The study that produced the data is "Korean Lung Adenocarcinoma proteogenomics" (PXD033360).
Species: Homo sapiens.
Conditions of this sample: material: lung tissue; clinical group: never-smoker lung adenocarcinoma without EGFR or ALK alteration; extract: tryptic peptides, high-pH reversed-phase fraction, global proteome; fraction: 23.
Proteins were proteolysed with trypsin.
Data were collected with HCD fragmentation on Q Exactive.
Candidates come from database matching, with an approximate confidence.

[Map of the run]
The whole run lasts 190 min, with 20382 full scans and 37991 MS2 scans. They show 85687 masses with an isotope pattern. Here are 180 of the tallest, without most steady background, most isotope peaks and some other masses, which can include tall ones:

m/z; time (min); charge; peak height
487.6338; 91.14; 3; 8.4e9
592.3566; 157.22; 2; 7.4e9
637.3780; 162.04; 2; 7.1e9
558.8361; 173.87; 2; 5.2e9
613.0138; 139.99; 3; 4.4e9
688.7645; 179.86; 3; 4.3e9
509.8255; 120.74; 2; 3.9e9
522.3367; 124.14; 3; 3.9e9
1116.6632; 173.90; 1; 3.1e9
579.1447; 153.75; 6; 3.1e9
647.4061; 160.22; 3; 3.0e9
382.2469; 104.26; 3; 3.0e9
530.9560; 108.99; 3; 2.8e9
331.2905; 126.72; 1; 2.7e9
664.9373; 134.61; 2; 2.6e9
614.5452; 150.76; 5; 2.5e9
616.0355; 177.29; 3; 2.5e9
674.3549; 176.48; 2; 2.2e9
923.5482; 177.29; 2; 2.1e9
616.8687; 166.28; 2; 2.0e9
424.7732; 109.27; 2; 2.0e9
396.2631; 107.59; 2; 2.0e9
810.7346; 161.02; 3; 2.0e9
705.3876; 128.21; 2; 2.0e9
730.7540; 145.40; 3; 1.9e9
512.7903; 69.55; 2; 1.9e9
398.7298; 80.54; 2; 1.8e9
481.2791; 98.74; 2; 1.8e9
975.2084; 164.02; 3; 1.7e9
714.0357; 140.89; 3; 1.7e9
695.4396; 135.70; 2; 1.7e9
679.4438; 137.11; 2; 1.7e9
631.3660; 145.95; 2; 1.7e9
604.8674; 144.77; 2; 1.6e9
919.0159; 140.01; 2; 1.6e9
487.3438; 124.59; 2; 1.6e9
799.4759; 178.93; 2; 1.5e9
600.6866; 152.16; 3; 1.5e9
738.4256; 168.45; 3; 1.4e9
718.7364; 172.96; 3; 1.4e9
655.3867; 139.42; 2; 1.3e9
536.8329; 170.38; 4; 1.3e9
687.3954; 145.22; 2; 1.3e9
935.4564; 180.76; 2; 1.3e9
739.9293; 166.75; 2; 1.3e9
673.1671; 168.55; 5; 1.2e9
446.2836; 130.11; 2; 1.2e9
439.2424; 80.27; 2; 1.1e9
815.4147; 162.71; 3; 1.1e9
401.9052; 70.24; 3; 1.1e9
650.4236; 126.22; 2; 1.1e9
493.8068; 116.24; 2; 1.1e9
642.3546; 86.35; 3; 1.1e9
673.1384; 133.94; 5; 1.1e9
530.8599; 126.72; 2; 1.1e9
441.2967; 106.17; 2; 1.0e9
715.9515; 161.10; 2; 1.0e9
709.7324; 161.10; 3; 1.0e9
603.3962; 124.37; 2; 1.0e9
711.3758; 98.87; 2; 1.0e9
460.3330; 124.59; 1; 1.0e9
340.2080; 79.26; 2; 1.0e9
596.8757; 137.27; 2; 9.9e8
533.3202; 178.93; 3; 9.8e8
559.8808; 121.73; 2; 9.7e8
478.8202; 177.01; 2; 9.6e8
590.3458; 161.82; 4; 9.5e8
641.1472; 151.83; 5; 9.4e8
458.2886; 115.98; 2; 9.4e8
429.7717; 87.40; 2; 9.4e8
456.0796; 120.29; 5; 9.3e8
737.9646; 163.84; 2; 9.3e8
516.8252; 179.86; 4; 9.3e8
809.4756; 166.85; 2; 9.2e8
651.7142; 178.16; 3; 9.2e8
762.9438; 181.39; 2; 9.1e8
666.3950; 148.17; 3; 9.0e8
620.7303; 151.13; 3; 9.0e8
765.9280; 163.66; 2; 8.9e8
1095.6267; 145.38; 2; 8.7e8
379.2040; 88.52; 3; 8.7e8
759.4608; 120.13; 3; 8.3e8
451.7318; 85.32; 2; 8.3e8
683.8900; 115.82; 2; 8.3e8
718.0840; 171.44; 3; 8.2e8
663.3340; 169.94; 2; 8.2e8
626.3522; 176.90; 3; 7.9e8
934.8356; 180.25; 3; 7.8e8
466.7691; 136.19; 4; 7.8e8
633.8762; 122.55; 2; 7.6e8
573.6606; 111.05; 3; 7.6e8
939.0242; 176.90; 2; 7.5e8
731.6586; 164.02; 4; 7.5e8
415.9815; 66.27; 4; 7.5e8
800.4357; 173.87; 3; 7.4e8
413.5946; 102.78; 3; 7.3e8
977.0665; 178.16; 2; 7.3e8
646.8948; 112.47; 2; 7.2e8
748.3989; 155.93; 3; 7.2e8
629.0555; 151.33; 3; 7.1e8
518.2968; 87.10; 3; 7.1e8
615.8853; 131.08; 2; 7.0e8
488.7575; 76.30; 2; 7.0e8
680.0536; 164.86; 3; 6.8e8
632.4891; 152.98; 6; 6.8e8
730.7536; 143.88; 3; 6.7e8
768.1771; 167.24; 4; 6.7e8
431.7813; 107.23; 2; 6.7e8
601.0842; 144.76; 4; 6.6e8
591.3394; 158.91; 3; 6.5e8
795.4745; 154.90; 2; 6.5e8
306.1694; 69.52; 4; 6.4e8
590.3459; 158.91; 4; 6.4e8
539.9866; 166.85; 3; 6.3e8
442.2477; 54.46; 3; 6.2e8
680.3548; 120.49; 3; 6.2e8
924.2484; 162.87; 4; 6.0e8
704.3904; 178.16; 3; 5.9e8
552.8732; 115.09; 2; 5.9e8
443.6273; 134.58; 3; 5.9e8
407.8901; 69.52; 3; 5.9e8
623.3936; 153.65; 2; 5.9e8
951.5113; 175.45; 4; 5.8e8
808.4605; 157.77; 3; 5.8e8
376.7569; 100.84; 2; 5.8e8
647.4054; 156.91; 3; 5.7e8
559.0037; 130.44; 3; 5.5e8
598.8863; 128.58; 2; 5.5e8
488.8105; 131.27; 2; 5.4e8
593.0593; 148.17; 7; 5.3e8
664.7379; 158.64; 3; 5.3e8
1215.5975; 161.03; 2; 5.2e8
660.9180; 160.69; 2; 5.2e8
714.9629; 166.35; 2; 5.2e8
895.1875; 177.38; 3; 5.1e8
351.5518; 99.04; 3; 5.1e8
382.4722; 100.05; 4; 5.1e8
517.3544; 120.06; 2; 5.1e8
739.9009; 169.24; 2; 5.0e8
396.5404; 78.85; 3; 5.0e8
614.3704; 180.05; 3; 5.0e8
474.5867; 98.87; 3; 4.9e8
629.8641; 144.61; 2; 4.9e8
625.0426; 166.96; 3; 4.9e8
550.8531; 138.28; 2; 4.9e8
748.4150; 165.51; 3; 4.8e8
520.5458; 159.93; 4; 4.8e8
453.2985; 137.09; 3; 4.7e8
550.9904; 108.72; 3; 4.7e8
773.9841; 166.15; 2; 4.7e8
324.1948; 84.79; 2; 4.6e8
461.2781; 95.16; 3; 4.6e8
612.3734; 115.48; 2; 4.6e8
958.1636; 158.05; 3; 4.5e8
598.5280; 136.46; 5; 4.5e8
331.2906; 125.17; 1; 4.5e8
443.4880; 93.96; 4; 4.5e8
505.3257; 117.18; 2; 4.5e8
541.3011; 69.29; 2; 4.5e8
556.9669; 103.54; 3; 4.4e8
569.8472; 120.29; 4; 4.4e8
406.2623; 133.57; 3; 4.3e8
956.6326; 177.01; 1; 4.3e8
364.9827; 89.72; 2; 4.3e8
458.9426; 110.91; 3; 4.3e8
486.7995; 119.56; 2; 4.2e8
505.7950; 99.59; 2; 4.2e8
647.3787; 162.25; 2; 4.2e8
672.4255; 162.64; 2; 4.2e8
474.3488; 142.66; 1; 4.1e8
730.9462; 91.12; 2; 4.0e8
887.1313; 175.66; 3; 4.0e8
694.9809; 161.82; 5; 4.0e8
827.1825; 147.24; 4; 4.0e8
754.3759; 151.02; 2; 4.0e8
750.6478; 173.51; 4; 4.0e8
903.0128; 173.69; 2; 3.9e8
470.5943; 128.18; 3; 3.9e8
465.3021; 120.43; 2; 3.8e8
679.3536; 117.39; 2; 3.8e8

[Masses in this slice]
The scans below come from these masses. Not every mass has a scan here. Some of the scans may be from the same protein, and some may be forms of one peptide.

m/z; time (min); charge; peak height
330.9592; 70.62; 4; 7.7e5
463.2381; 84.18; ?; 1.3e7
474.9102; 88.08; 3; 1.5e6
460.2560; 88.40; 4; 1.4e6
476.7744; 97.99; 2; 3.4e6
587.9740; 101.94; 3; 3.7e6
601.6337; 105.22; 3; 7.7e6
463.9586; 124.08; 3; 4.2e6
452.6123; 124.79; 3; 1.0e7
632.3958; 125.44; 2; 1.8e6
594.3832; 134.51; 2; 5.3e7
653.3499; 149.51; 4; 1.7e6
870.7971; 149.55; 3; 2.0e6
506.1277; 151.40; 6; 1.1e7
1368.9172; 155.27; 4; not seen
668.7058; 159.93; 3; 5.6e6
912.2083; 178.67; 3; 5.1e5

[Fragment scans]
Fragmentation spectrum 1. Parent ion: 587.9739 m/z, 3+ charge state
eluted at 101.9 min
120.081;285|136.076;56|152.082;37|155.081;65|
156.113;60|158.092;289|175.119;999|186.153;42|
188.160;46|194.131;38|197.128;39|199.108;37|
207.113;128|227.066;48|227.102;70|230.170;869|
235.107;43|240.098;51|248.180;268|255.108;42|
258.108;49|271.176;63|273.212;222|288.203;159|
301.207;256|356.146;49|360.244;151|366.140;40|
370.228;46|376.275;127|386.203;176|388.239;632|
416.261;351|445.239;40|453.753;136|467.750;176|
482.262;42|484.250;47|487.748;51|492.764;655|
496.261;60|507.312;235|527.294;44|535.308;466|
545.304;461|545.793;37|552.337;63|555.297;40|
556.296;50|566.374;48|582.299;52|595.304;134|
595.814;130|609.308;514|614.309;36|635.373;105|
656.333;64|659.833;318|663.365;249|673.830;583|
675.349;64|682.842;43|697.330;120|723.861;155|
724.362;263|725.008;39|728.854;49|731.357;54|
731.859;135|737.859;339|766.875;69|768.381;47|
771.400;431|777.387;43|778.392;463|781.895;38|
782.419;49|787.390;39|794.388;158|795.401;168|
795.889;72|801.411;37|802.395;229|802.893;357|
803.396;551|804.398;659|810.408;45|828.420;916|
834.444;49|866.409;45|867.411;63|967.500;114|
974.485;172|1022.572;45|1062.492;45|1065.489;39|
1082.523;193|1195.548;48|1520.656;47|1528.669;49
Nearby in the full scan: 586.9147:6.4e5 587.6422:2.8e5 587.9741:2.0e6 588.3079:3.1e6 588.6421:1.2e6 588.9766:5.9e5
Ions assigned: 175.12 y1 +R; 288.20 y2 +L; 416.26 y3 +Q; 545.30 y4 +E; 771.40 y6 +PE; 386.20 y6++; 828.42 y7 +G; 492.76 y8++ +R; 614.31 y10++ +QD; 731.36 y12++ +SF; 301.21 b1 +[TMT6plex]-A; 388.24 b2 +S; 535.31 b3 +F; 663.37 b4 +Q; 778.39 b5 +D; 467.75 b6++ +R; 496.26 b7++ +G; 609.31 b9++ +PE; 673.83 b10++ +E; 737.86 b11++ +Q; 158.09 y1-NH3; 271.18 y2-NH3; 527.29 y4-H2O; 656.33 y5-H2O; 810.41 y7-H2O; 967.50 y8-NH3; 484.25 y8-NH3++; 1082.52 y9-NH3; 370.23 b2-H2O; 974.49 b7-NH3; 487.75 b7-NH3++; 728.85 b11-H2O++; 273.21 a1; 360.24 a2; 507.31 a3; 635.37 a4; 582.30 p-NH3+++; 155.08 GP internal; 199.11 PE-CO internal; 207.11 SF-CO internal; 227.10 PE internal; 235.11 SF internal; 240.10 EQ-H2O internal; 258.11 EQ internal; 356.15 PEE internal; 120.08 Imm-F; 230.17 whole tag
Match: [TMT6plex]-ASFQDRGPEEQLR (0.99)
From: Protein N-terminal asparagine amidohydrolase (NTAN1, Q96AB6)

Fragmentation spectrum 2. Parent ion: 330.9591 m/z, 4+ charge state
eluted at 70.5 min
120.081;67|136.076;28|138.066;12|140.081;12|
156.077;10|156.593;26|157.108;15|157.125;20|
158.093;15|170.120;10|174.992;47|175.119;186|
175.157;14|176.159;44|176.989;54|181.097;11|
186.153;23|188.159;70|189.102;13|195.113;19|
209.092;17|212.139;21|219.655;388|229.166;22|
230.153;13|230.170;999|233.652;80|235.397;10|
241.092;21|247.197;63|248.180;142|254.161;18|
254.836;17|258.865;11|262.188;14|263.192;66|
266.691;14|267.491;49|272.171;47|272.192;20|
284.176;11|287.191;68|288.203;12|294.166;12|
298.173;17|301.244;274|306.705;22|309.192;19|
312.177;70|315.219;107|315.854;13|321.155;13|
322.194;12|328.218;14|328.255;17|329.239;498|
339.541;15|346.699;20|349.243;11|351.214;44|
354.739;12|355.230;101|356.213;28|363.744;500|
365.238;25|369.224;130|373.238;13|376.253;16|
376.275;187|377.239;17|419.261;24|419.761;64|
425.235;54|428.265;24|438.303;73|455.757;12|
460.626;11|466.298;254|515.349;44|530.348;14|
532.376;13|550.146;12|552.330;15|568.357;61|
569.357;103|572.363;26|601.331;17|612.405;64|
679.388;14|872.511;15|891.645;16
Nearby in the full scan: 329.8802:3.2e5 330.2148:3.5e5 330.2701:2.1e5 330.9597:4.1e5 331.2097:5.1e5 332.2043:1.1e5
Ions assigned: 376.28 y1 +K[TMT6plex]; 532.38 y2 +R; 266.69 y2++; 315.22 y3++ +P; 363.74 y4++ +P; 428.27 y5++ +E; 329.24 b1 +[TMT6plex]-V; 466.30 b2 +H; 233.65 b2++; 298.17 b3++ +E; 346.70 b4++ +P; 315.85 b6+++ +PR; 515.35 y2-NH3; 612.41 y3-NH3; 306.71 y3-NH3++; 355.23 y4-NH3++; 419.26 y5-H2O++; 301.24 a1; 438.30 a2; 351.21 PPR internal; 230.17 whole tag
Match: [TMT6plex]-VHEPPRK[TMT6plex] (0.99)
From: Small ribosomal subunit protein uS10m (MRPS10, P82664)

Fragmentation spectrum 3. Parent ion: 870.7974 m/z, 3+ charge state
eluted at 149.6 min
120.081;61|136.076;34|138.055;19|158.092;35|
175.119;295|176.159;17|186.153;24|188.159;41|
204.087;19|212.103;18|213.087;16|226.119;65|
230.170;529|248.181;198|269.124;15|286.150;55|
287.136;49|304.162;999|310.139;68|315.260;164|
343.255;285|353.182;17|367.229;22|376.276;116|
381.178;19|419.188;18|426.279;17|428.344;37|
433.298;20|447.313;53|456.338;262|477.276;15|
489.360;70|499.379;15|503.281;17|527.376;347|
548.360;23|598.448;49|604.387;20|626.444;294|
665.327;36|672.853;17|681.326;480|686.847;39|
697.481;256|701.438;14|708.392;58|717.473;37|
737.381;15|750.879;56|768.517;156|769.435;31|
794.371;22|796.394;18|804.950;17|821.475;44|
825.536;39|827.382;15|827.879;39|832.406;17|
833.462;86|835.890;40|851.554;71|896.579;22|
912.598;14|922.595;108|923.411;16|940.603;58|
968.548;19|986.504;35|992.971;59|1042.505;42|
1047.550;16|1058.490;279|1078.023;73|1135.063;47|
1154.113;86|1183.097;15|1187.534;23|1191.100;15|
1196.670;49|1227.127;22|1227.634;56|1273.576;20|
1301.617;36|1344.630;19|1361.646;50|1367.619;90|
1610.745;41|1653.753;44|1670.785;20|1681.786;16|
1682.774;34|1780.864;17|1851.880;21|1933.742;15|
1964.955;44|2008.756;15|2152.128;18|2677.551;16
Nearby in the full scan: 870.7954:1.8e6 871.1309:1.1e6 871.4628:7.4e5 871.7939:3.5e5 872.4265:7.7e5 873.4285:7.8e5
Ions assigned: 175.12 y1 +R; 304.16 y2 +E; 419.19 y3 +D; 665.33 y5 +VF; 794.37 y6 +E; 923.41 y7 +E; 1361.65 y11; 681.33 y11++; 1670.79 y14 +PPD; 835.89 y14++; 992.97 y18++; 1042.51 y19++ +V; 1078.02 y20++ +A; 343.26 b1 +[TMT6plex]-L; 456.34 b2 +L; 527.38 b3 +A; 626.44 b4 +V; 697.48 b5 +A; 768.52 b6 +A; 940.60 b8 +TA; 1154.11 b20++; 158.09 y1-NH3; 286.15 y2-H2O; 287.14 y2-NH3; 1273.58 y10-NH3; 1344.63 y11-NH3; 1653.75 y14-NH3; 827.38 y14-NH3++; 851.55 b7-H2O; 922.60 b8-H2O; 315.26 a1; 428.34 a2; 499.38 a3; 598.45 a4; 212.10 PN internal; 213.09 PD internal; 310.14 PPD internal; 381.18 APPD internal; 120.08 Imm-F; 230.17 whole tag
Match: [TMT6plex]-LLAVAATAPPDAPNREEVFDER (0.99)
From: Vinculin (VCL, P18206)

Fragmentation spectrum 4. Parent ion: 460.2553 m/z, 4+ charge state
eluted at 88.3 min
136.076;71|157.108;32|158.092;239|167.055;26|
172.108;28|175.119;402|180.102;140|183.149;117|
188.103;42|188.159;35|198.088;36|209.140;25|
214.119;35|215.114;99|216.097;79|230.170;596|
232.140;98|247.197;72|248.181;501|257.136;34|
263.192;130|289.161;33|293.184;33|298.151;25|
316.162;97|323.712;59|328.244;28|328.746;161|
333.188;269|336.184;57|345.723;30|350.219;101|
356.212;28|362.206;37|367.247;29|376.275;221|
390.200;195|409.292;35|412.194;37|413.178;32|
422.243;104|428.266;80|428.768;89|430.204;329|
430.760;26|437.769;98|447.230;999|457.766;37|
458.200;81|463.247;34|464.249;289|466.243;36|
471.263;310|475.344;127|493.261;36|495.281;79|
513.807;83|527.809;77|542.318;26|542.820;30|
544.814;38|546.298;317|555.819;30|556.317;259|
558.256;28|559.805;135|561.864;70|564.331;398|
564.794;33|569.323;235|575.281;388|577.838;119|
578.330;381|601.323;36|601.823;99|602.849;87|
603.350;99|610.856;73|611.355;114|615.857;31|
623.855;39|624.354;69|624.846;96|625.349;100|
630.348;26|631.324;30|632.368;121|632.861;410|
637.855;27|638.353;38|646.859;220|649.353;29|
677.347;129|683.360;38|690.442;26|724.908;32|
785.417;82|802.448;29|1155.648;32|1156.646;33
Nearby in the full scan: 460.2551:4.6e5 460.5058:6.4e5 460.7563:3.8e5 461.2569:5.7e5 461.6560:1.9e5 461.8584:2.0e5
Ions assigned: 175.12 y1 +R; 232.14 y2 +G; 333.19 y3 +T; 546.30 y5 +VN; 683.36 y6 +H; 632.37 y11++; 724.91 y13++ +GQ; 390.20 b1 +[TMT6plex]-C[Carbamidomethyl]; 575.28 b3 +GQ; 785.42 b5 +PI; 471.26 b6++ +R; 527.81 b7++ +L; 1155.65 b8 +T; 578.33 b8++; 646.86 b9++ +H; 157.11 y1-H2O; 158.09 y1-NH3; 215.11 y2-NH3; 316.16 y3-NH3; 430.20 y4-NH3; 623.86 y11-NH3++; 558.26 b3-NH3; 569.32 b8-H2O++; 637.86 b9-H2O++; 362.21 a1; 188.10 NT-CO internal; 198.09 NT-H2O internal; 214.12 VN internal; 216.10 NT internal; 367.25 PIR internal; 230.17 whole tag; 638.35 b9-H2O++ iso1; 1156.65 b8 iso1
Match: [TMT6plex]-C[Carbamidomethyl]GQPIRLTHVNTGR (0.99)
From: Stromal cell-derived factor 2 (SDF2, Q99470)

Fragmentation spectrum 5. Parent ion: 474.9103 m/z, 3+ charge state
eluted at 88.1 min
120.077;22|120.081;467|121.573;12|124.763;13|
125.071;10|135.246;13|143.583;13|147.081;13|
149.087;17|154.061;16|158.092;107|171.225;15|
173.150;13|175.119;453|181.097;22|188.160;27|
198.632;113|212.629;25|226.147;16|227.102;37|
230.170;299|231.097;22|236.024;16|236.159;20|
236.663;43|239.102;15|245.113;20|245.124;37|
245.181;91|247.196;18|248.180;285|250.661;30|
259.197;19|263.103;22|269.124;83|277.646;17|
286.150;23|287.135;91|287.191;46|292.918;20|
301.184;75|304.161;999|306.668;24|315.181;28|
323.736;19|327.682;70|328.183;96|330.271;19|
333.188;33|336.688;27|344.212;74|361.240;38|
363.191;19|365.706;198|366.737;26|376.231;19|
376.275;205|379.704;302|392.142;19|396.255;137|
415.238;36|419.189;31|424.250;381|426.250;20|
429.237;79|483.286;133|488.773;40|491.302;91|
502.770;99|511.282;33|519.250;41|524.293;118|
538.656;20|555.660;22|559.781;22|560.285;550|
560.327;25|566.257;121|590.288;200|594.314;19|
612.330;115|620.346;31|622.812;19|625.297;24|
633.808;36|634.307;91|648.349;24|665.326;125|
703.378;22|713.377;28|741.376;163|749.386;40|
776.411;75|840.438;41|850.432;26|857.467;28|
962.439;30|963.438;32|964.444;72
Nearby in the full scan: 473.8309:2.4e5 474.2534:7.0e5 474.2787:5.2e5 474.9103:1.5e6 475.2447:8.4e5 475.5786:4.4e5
Compared with scan 3, the neutral mass is about 1187.66 Da lighter. Recurring here: scan 3's y1, y2, y3 and y5. Moved by the same mass, divided by the ion's charge: scan 3's b20++ to 560.29 (b7++ here).
Ions assigned: 175.12 y1 +R; 304.16 y2 +E; 419.19 y3 +D; 566.26 y4 +F; 665.33 y5 +V; 344.21 b1 +[TMT6plex]-N; 250.66 b2++ +R; 315.18 b3++ +E; 379.70 b4++ +E; 857.47 b5 +V; 429.24 b5++; 502.77 b6++ +F; 560.29 b7++ +D; 158.09 y1-NH3; 286.15 y2-H2O; 287.14 y2-NH3; 483.29 b2-NH3; 612.33 b3-NH3; 306.67 b3-NH3++; 741.38 b4-NH3; 840.44 b5-NH3; 263.10 FD internal; 392.14 FDE internal; 120.08 Imm-F; 230.17 whole tag
Match: [TMT6plex]-NREEVFDER (0.99)
From: Vinculin (VCL, P18206)

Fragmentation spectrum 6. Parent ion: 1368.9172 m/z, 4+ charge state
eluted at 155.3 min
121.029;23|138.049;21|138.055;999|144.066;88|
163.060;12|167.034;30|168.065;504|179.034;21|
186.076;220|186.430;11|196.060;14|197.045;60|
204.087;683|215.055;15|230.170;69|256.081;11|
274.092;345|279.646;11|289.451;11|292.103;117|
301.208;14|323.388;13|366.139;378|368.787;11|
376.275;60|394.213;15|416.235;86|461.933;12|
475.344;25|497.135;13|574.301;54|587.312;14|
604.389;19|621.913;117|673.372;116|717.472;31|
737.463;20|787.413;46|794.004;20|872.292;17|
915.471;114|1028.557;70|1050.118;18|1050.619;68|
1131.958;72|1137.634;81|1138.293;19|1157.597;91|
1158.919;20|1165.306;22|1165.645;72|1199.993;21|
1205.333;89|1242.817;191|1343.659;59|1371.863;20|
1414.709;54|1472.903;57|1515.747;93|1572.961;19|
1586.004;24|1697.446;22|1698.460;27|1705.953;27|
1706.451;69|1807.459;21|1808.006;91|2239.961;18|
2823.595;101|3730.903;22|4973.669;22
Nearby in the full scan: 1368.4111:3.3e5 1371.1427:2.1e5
Ions assigned: 376.28 y1 +K[TMT6plex]; 475.34 y2 +V; 604.39 y3 +E; 717.47 y4 +L; 1242.82 y7 +PAK[TMT6plex]; 621.91 y7++; 1371.86 y8 +E; 1472.90 y9 +T; 1586.00 y10 +L; 301.21 b1 +[TMT6plex]-A; 416.24 b2 +D; 574.30 b4 +GT; 673.37 b5 +V; 787.41 b6 +N; 915.47 b7 +Q; 1028.56 b8 +I; 1157.60 b9 +E; 1343.66 b11 +GE; 1414.71 b12 +A; 1515.75 b13 +T; 138.06 HexNAc fragment oxonium; 144.07 HexNAc fragment oxonium; 168.07 HexNAc-2H2O oxonium; 186.08 HexNAc-H2O oxonium; 204.09 HexNAc oxonium; 366.14 HexHexNAc oxonium; 1137.63 Y0+++; 1205.33 Y1+++; 1705.95 Y0++; 230.17 whole tag; 1706.45 Y0++ iso1
Match: [TMT6plex]-ADGTVNQIEGEATPVNLTEPAK[TMT6plex]LEVK[TMT6plex] carrying about 2061 Da of N-glycan of unsettled composition, taking the precursor as the M+1 isotope peak (0.90)
From: Apolipoprotein D (APOD, P05090)

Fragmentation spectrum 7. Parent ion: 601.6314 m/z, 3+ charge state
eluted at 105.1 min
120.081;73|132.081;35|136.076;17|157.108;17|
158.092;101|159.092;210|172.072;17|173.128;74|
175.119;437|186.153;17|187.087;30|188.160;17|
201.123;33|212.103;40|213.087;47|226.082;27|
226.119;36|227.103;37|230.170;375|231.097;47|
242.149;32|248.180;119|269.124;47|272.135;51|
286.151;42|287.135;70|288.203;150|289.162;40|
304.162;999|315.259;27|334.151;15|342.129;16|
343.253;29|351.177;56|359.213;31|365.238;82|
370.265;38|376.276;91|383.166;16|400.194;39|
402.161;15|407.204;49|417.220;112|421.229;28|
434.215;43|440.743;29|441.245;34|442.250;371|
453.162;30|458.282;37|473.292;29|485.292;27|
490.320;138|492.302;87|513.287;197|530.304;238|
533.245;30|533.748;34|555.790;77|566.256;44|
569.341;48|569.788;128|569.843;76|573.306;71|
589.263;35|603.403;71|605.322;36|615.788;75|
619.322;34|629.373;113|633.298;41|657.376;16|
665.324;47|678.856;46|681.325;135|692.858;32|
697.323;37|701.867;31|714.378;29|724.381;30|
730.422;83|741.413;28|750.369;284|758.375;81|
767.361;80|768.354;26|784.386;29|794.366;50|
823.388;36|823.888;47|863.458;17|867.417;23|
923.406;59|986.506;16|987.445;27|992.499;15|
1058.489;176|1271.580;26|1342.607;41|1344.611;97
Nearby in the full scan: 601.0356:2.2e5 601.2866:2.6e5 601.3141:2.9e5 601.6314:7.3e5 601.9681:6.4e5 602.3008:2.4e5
Against scan 5, the neutral mass is about 380.16 Da heavier. Shared peaks include scan 5's y1, y2, y4 and y5. Shifted by that mass, divided by the ion's charge: that scan's b1 to 724.38 (b5 here), b2++ to 440.74 (b6++ here), b4++ to 569.79 (b8++ here), b5++ to 619.32 (b9++ here), b6++ to 692.86 (b10++ here).
Ions assigned: 175.12 y1 +R; 304.16 y2 +E; 566.26 y4 +FD; 665.32 y5 +V; 794.37 y6 +E; 923.41 y7 +E; 681.33 y11++; 442.25 b2 +[TMT6plex]-PD; 513.29 b3 +A; 724.38 b5 +PN; 440.74 b6++ +R; 569.79 b8++ +EE; 619.32 b9++ +V; 692.86 b10++ +F; 750.37 b11++ +D; 157.11 y1-H2O; 158.09 y1-NH3; 286.15 y2-H2O; 287.14 y2-NH3; 402.16 y3-NH3; 1344.61 y11-NH3; 863.46 b6-NH3; 992.50 b7-NH3; 485.29 a3; 212.10 PN internal; 400.19 NRE internal; 120.08 Imm-F; 230.17 whole tag
Match: [TMT6plex]-PDAPNREEVFDER (0.99)
From: Vinculin (VCL, P18206)

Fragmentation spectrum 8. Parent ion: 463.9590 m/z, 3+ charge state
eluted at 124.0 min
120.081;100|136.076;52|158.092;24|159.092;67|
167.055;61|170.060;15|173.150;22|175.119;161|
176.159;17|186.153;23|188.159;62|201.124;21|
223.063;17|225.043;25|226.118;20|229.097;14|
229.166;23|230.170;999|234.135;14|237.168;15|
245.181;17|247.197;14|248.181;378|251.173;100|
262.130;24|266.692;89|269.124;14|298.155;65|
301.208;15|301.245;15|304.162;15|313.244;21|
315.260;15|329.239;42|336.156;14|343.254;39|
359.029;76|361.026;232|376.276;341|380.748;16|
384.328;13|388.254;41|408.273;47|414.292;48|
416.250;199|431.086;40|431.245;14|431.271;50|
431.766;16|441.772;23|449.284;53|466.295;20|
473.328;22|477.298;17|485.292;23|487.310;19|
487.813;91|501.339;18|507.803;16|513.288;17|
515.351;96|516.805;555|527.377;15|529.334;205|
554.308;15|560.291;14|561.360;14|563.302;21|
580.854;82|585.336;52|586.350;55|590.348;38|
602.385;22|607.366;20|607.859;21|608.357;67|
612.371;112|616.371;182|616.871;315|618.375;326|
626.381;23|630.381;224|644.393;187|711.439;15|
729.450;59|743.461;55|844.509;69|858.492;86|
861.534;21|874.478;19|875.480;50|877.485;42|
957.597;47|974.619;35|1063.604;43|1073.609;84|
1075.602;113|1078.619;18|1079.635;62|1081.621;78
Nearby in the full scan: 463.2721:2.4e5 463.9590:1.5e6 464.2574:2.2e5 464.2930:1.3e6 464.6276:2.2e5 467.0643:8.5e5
Ions assigned: 376.28 y1 +K[TMT6plex]; 266.69 y2++ +R; 380.75 y4++ +VE; 861.53 y5 +T; 431.27 y5++; 974.62 y6 +L; 487.81 y6++; 416.25 b1 +[TMT6plex]-W; 529.33 b2 +L; 630.38 b3 +T; 729.45 b4 +V; 858.49 b5 +E; 507.80 b6++ +R; 515.35 y2-NH3; 644.39 y3-NH3; 743.46 y4-NH3; 844.51 y5-NH3; 957.60 y6-NH3; 612.37 b3-H2O; 711.44 b4-H2O; 388.25 a1; 501.34 a2; 602.39 a3; 159.09 Imm-W; 230.17 whole tag
Match: [TMT6plex]-WLTVERK[TMT6plex] (0.99)
From: RAD50-interacting protein 1 (RINT1, Q6NUQ1)

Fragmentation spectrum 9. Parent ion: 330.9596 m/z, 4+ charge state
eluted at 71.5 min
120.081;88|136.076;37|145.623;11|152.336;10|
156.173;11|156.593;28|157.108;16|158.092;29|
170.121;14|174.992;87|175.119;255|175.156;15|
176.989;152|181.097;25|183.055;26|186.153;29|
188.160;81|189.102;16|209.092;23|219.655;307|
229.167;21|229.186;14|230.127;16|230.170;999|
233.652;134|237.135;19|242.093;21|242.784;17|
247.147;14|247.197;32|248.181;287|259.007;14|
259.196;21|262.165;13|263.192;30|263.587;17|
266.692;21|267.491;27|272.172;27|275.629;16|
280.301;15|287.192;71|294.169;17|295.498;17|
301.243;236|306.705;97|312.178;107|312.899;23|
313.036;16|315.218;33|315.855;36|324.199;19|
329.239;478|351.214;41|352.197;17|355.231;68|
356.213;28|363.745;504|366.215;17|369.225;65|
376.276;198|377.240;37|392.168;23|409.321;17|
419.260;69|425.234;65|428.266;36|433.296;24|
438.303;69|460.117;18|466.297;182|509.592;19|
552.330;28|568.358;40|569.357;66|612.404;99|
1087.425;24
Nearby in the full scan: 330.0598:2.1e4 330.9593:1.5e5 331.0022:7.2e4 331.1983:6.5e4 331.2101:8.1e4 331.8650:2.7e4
The same precursor as scan 2. Shared peaks include scan 2's b2, b2++, b6+++, y1, y2++, y3++, y4++ and y5++.
Ions assigned: 376.28 y1 +K[TMT6plex]; 266.69 y2++ +R; 315.22 y3++ +P; 363.75 y4++ +P; 428.27 y5++ +E; 329.24 b1 +[TMT6plex]-V; 466.30 b2 +H; 233.65 b2++; 315.86 b6+++; 612.40 y3-NH3; 306.71 y3-NH3++; 355.23 y4-NH3++; 419.26 y5-H2O++; 301.24 a1; 438.30 a2; 351.21 PPR internal; 230.17 whole tag
Match: [TMT6plex]-VHEPPRK[TMT6plex] (0.99)
From: Small ribosomal subunit protein uS10m (MRPS10, P82664)

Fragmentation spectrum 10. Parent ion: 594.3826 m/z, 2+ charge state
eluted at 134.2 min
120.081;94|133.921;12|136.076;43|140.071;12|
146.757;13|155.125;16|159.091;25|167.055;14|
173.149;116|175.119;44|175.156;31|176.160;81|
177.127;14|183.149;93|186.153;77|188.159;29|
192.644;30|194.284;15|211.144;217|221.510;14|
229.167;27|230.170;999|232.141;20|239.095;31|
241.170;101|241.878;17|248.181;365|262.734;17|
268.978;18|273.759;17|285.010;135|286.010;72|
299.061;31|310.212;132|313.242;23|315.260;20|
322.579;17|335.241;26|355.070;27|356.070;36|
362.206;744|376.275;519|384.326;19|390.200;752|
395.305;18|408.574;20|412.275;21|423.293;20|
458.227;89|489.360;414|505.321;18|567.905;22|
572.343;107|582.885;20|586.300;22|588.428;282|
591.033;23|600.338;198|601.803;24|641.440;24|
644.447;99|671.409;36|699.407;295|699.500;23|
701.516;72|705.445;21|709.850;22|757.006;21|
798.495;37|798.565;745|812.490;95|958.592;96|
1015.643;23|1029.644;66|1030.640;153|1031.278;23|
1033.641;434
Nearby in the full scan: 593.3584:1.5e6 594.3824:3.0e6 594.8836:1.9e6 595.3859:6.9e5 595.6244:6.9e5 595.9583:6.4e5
Ions assigned: 376.28 y1 +K[TMT6plex]; 489.36 y2 +I; 588.43 y3 +V; 701.52 y4 +L; 798.57 y5 +P; 390.20 b3 +LFE; 600.34 b5 +PL; 699.41 b6 +V; 812.49 b7 +I; 362.21 a3; 572.34 a5; 671.41 a6; 183.15 PL-CO internal; 211.14 PL internal; 310.21 PLV internal; 423.29 PLVI internal; 120.08 Imm-F; 230.17 whole tag
Match: LFEPLVIK[TMT6plex] (0.95)
From: Huntingtin (HTT, P42858)

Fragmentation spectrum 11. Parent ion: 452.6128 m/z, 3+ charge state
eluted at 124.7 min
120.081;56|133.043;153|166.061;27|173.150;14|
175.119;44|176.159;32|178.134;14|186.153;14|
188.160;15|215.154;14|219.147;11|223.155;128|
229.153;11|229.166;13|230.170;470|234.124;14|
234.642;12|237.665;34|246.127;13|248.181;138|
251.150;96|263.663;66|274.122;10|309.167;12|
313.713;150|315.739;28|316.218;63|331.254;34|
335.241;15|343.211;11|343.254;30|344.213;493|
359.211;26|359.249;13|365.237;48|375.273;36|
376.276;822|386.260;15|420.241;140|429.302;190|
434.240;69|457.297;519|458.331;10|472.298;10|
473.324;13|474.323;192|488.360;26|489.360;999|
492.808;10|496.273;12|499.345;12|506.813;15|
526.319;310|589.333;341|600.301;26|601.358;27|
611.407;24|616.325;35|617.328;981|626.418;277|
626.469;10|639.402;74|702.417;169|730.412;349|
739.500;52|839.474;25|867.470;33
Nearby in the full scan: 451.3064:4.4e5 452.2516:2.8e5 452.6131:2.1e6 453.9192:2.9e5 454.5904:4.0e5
Ions assigned: 376.28 y1 +K[TMT6plex]; 489.36 y2 +L; 626.42 y3 +H; 313.71 y3++; 739.50 y4 +L; 506.81 y6++ +LC[Carbamidomethyl]; 344.21 b1 +[TMT6plex]-N; 457.30 b2 +L; 617.33 b3 +C[Carbamidomethyl]; 730.41 b4 +L; 867.47 b5 +H; 434.24 b5++; 359.25 y1-NH3; 600.30 b3-NH3; 316.22 a1; 429.30 a2; 589.33 a3; 702.42 a4; 839.47 a5; 223.16 LH-CO internal; 246.13 LC[Carbamidomethyl]-CO internal; 251.15 LH internal; 274.12 LC[Carbamidomethyl] internal; 133.04 Imm-C(cam); 230.17 whole tag
Match: [TMT6plex]-NLC[Carbamidomethyl]LHLK[TMT6plex] (0.99)
From: Superkiller complex protein 3 (SKIC3, Q6PGP7)

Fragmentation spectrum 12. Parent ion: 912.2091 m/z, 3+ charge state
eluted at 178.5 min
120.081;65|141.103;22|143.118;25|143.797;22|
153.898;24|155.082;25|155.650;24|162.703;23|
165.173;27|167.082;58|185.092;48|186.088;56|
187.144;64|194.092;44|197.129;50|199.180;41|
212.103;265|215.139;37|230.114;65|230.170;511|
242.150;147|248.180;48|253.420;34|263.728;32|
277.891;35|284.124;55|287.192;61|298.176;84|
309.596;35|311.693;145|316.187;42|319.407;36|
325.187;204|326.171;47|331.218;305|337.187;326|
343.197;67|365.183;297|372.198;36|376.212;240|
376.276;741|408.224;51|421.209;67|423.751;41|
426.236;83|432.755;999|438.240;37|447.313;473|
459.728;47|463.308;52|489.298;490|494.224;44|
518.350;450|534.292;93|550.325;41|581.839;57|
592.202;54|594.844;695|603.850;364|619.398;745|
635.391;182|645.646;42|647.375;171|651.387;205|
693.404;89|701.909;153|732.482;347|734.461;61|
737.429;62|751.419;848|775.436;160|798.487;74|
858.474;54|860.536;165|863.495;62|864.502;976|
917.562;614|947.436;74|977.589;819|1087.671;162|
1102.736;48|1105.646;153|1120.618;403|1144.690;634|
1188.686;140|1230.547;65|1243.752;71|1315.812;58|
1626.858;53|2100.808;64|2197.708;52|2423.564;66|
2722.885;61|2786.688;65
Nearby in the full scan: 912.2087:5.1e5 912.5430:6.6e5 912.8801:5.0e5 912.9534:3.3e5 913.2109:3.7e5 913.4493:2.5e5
Ions assigned: 376.28 y1 +K[TMT6plex]; 447.31 y2 +A; 518.35 y3 +A; 619.40 y4 +T; 732.48 y5 +L; 860.54 y6 +Q; 917.56 y7 +G; 1087.67 y9 +GI; 1144.69 y10 +G; 1243.75 y11 +V; 331.22 b1 +[TMT6plex]-T; 751.42 b5; 864.50 b6 +L; 977.59 b7 +L; 1105.65 b8 +Q; 1188.69 b9-H2O; 186.09 GQ internal; 187.14 TL-CO internal; 197.13 TL-H2O internal; 212.10 QT-H2O internal; 215.14 TL internal; 230.11 QT internal; 242.15 LQ internal; 298.18 TLT-H2O internal; 316.19 TLT internal; 325.19 LQT-H2O internal; 343.20 LQT internal; 421.21 PPPE internal; 534.29 PPPEL internal; 550.33 PPELL internal; 647.38 PPPELL internal; 230.17 whole tag
Match: [TMT6plex]-TPPPELLQTLTAVGGIGQLTAAK[TMT6plex] (0.99)
From: Huntingtin (HTT, P42858)

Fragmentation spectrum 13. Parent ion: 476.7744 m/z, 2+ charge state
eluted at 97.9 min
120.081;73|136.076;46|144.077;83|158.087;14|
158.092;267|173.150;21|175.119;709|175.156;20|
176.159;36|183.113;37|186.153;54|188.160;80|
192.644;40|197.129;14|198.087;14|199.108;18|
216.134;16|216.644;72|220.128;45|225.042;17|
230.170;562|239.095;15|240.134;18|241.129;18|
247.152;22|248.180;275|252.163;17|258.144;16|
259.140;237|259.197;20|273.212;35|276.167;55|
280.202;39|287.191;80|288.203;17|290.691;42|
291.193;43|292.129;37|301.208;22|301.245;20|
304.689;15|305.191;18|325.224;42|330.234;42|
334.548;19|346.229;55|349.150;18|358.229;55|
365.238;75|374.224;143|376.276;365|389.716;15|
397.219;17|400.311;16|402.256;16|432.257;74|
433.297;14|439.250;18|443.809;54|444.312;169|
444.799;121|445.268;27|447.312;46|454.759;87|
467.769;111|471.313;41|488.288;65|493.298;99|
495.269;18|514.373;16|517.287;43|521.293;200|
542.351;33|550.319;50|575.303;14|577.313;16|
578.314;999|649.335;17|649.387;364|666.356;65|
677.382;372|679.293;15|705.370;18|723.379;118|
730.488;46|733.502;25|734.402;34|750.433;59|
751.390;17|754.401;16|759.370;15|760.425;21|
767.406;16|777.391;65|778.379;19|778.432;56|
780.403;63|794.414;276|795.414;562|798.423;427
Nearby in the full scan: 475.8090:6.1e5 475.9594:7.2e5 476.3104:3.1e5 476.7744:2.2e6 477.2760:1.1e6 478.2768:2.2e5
Ions assigned: 175.12 y1 +R; 276.17 y2 +T; 432.26 y4 +GV; 666.36 y6 +SF; 287.19 b1 +[TMT6plex]-G; 374.22 b2 +S; 521.29 b3 +F; 578.31 b4 +G; 677.38 b5 +V; 778.43 b6 +T; 158.09 y1-NH3; 259.14 y2-NH3; 649.34 y6-NH3; 760.43 b6-H2O; 259.20 a1; 346.23 a2; 493.30 a3; 550.32 a4; 649.39 a5; 750.43 a6; 467.77 p-H2O++; 240.13 GVT-H2O internal; 258.14 GVT internal; 292.13 SFG internal; 120.08 Imm-F; 230.17 whole tag
Match: [TMT6plex]-GSFGVTR (0.95)
From: Huntingtin (HTT, P42858)

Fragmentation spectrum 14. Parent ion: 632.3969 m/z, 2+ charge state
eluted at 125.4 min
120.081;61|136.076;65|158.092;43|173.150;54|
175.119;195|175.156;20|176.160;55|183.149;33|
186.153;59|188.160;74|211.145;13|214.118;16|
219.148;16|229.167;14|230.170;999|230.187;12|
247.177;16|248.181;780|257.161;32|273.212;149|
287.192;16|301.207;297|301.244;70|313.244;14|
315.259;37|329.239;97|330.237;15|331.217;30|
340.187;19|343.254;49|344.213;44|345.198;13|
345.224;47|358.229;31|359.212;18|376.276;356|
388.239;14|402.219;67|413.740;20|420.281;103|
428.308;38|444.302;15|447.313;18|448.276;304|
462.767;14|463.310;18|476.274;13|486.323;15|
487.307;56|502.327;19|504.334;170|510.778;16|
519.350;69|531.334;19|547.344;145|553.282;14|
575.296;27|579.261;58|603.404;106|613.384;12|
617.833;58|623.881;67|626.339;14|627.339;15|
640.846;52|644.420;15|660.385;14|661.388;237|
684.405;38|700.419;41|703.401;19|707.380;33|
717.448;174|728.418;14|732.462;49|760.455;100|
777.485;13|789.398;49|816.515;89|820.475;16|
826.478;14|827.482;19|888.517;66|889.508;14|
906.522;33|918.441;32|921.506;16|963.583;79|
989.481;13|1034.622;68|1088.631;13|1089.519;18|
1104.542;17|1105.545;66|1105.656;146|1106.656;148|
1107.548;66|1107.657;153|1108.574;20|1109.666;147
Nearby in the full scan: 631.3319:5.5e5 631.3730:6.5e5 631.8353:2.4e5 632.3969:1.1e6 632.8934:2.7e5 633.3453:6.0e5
Ions assigned: 376.28 y1 +K[TMT6plex]; 504.33 y2 +Q; 603.40 y3 +V; 717.45 y4 +N; 816.52 y5 +V; 963.58 y6 +F; 301.21 b1 +[TMT6plex]-A; 448.28 b2 +F; 547.34 b3 +V; 661.39 b4 +N; 760.46 b5 +V; 888.52 b6 +Q; 486.32 y2-H2O; 487.31 y2-NH3; 700.42 y4-NH3; 273.21 a1; 420.28 a2; 519.35 a3; 732.46 a5; 623.88 p-NH3++; 120.08 Imm-F; 230.17 whole tag
Match: [TMT6plex]-AFVNVQK[TMT6plex] (0.99)
From: Ribosomal biogenesis factor (RBIS, Q8N0T1)

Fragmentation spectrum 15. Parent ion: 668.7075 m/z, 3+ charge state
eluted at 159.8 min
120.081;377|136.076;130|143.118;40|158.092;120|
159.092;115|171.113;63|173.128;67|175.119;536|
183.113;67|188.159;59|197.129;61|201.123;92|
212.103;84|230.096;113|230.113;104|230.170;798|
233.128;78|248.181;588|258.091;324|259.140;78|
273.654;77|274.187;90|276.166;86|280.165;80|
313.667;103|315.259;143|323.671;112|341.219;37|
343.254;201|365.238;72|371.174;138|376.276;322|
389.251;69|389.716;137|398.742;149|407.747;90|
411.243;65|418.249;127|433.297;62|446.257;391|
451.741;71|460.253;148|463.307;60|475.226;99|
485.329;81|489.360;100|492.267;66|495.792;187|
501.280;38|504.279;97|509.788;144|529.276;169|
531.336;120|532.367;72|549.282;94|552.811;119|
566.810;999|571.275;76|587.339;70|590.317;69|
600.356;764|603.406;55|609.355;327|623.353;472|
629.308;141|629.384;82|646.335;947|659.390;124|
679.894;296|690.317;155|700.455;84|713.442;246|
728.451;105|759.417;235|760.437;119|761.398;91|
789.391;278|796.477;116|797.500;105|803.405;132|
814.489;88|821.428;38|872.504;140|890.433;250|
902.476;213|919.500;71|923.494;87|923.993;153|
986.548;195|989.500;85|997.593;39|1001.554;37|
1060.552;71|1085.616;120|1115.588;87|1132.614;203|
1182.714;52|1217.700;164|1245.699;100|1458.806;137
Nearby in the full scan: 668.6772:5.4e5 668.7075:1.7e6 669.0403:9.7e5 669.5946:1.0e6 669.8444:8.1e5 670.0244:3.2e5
Ions assigned: 175.12 y1 +R; 276.17 y2 +T; 389.25 y3 +L; 549.28 y4 +C[Carbamidomethyl]; 646.34 y5 +P; 323.67 y5++; 759.42 y6 +L; 872.50 y7 +L; 986.55 y8 +N; 1085.62 y9 +V; 1458.81 y12 +PYL; 273.65 b2++ +[TMT6plex]-C[Carbamidomethyl]R; 919.50 b5 +PYL; 460.25 b5++; 509.79 b6++ +V; 1132.61 b7 +N; 566.81 b7++; 1245.70 b8 +L; 623.35 b8++; 679.89 b9++ +L; 158.09 y1-NH3; 259.14 y2-NH3; 629.31 y5-NH3; 529.28 b2-NH3; 313.67 b3-NH3++; 789.39 b4-NH3; 902.48 b5-NH3; 451.74 b5-NH3++; 501.28 b6-NH3++; 1115.59 b7-NH3; 1217.70 a8; 230.10 PC[Carbamidomethyl]-CO internal; 258.09 PC[Carbamidomethyl] internal; 341.22 NLL internal; 371.17 LPC[Carbamidomethyl] internal; 136.08 Imm-Y; 230.17 whole tag
Match: [TMT6plex]-C[Carbamidomethyl]RPYLVNLLPC[Carbamidomethyl]LTR (0.99)
From: Huntingtin (HTT, P42858)

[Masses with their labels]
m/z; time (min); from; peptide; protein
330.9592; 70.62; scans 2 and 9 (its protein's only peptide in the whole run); [TMT6plex]-VHEPPRK[TMT6plex]; MRPS10 (rests on one peptide)
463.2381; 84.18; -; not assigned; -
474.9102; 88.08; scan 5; [TMT6plex]-NREEVFDER; VCL
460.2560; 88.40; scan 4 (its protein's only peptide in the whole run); [TMT6plex]-C[Carbamidomethyl]GQPIRLTHVNTGR; SDF2 (rests on one peptide)
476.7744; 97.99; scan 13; [TMT6plex]-GSFGVTR; HTT
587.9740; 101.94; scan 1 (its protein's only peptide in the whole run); [TMT6plex]-ASFQDRGPEEQLR; NTAN1 (rests on one peptide)
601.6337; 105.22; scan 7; [TMT6plex]-PDAPNREEVFDER; VCL
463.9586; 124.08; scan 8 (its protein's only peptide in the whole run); [TMT6plex]-WLTVERK[TMT6plex]; RINT1 (rests on one peptide)
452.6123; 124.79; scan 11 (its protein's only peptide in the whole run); [TMT6plex]-NLC[Carbamidomethyl]LHLK[TMT6plex]; SKIC3 (rests on one peptide)
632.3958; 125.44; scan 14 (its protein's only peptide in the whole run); [TMT6plex]-AFVNVQK[TMT6plex]; RBIS (rests on one peptide)
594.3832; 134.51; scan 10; LFEPLVIK[TMT6plex]; HTT
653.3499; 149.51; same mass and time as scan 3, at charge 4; [TMT6plex]-LLAVAATAPPDAPNREEVFDER; VCL
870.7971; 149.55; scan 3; [TMT6plex]-LLAVAATAPPDAPNREEVFDER; VCL
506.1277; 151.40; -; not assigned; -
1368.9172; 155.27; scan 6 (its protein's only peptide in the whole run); [TMT6plex]-ADGTVNQIEGEATPVNLTEPAK[TMT6plex]LEVK[TMT6plex] with an N-glycan of about 2061 Da, composition not settled, taking the precursor as the M+1 isotope peak; APOD (rests on one peptide)
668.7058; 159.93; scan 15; [TMT6plex]-C[Carbamidomethyl]RPYLVNLLPC[Carbamidomethyl]LTR; HTT
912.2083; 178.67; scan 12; [TMT6plex]-TPPPELLQTLTAVGGIGQLTAAK[TMT6plex]; HTT

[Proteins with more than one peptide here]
- Scans 3, 5 and 7: 3 peptides of Vinculin (VCL, P18206). These scans cover residues 608-629 of its 1134 residues.
- Scans 10, 12, 13 and 15: 4 peptides of Huntingtin (HTT, P42858). These scans cover residues 202-215, 336-342, 386-408 and 1424-1431 of its 3142 residues.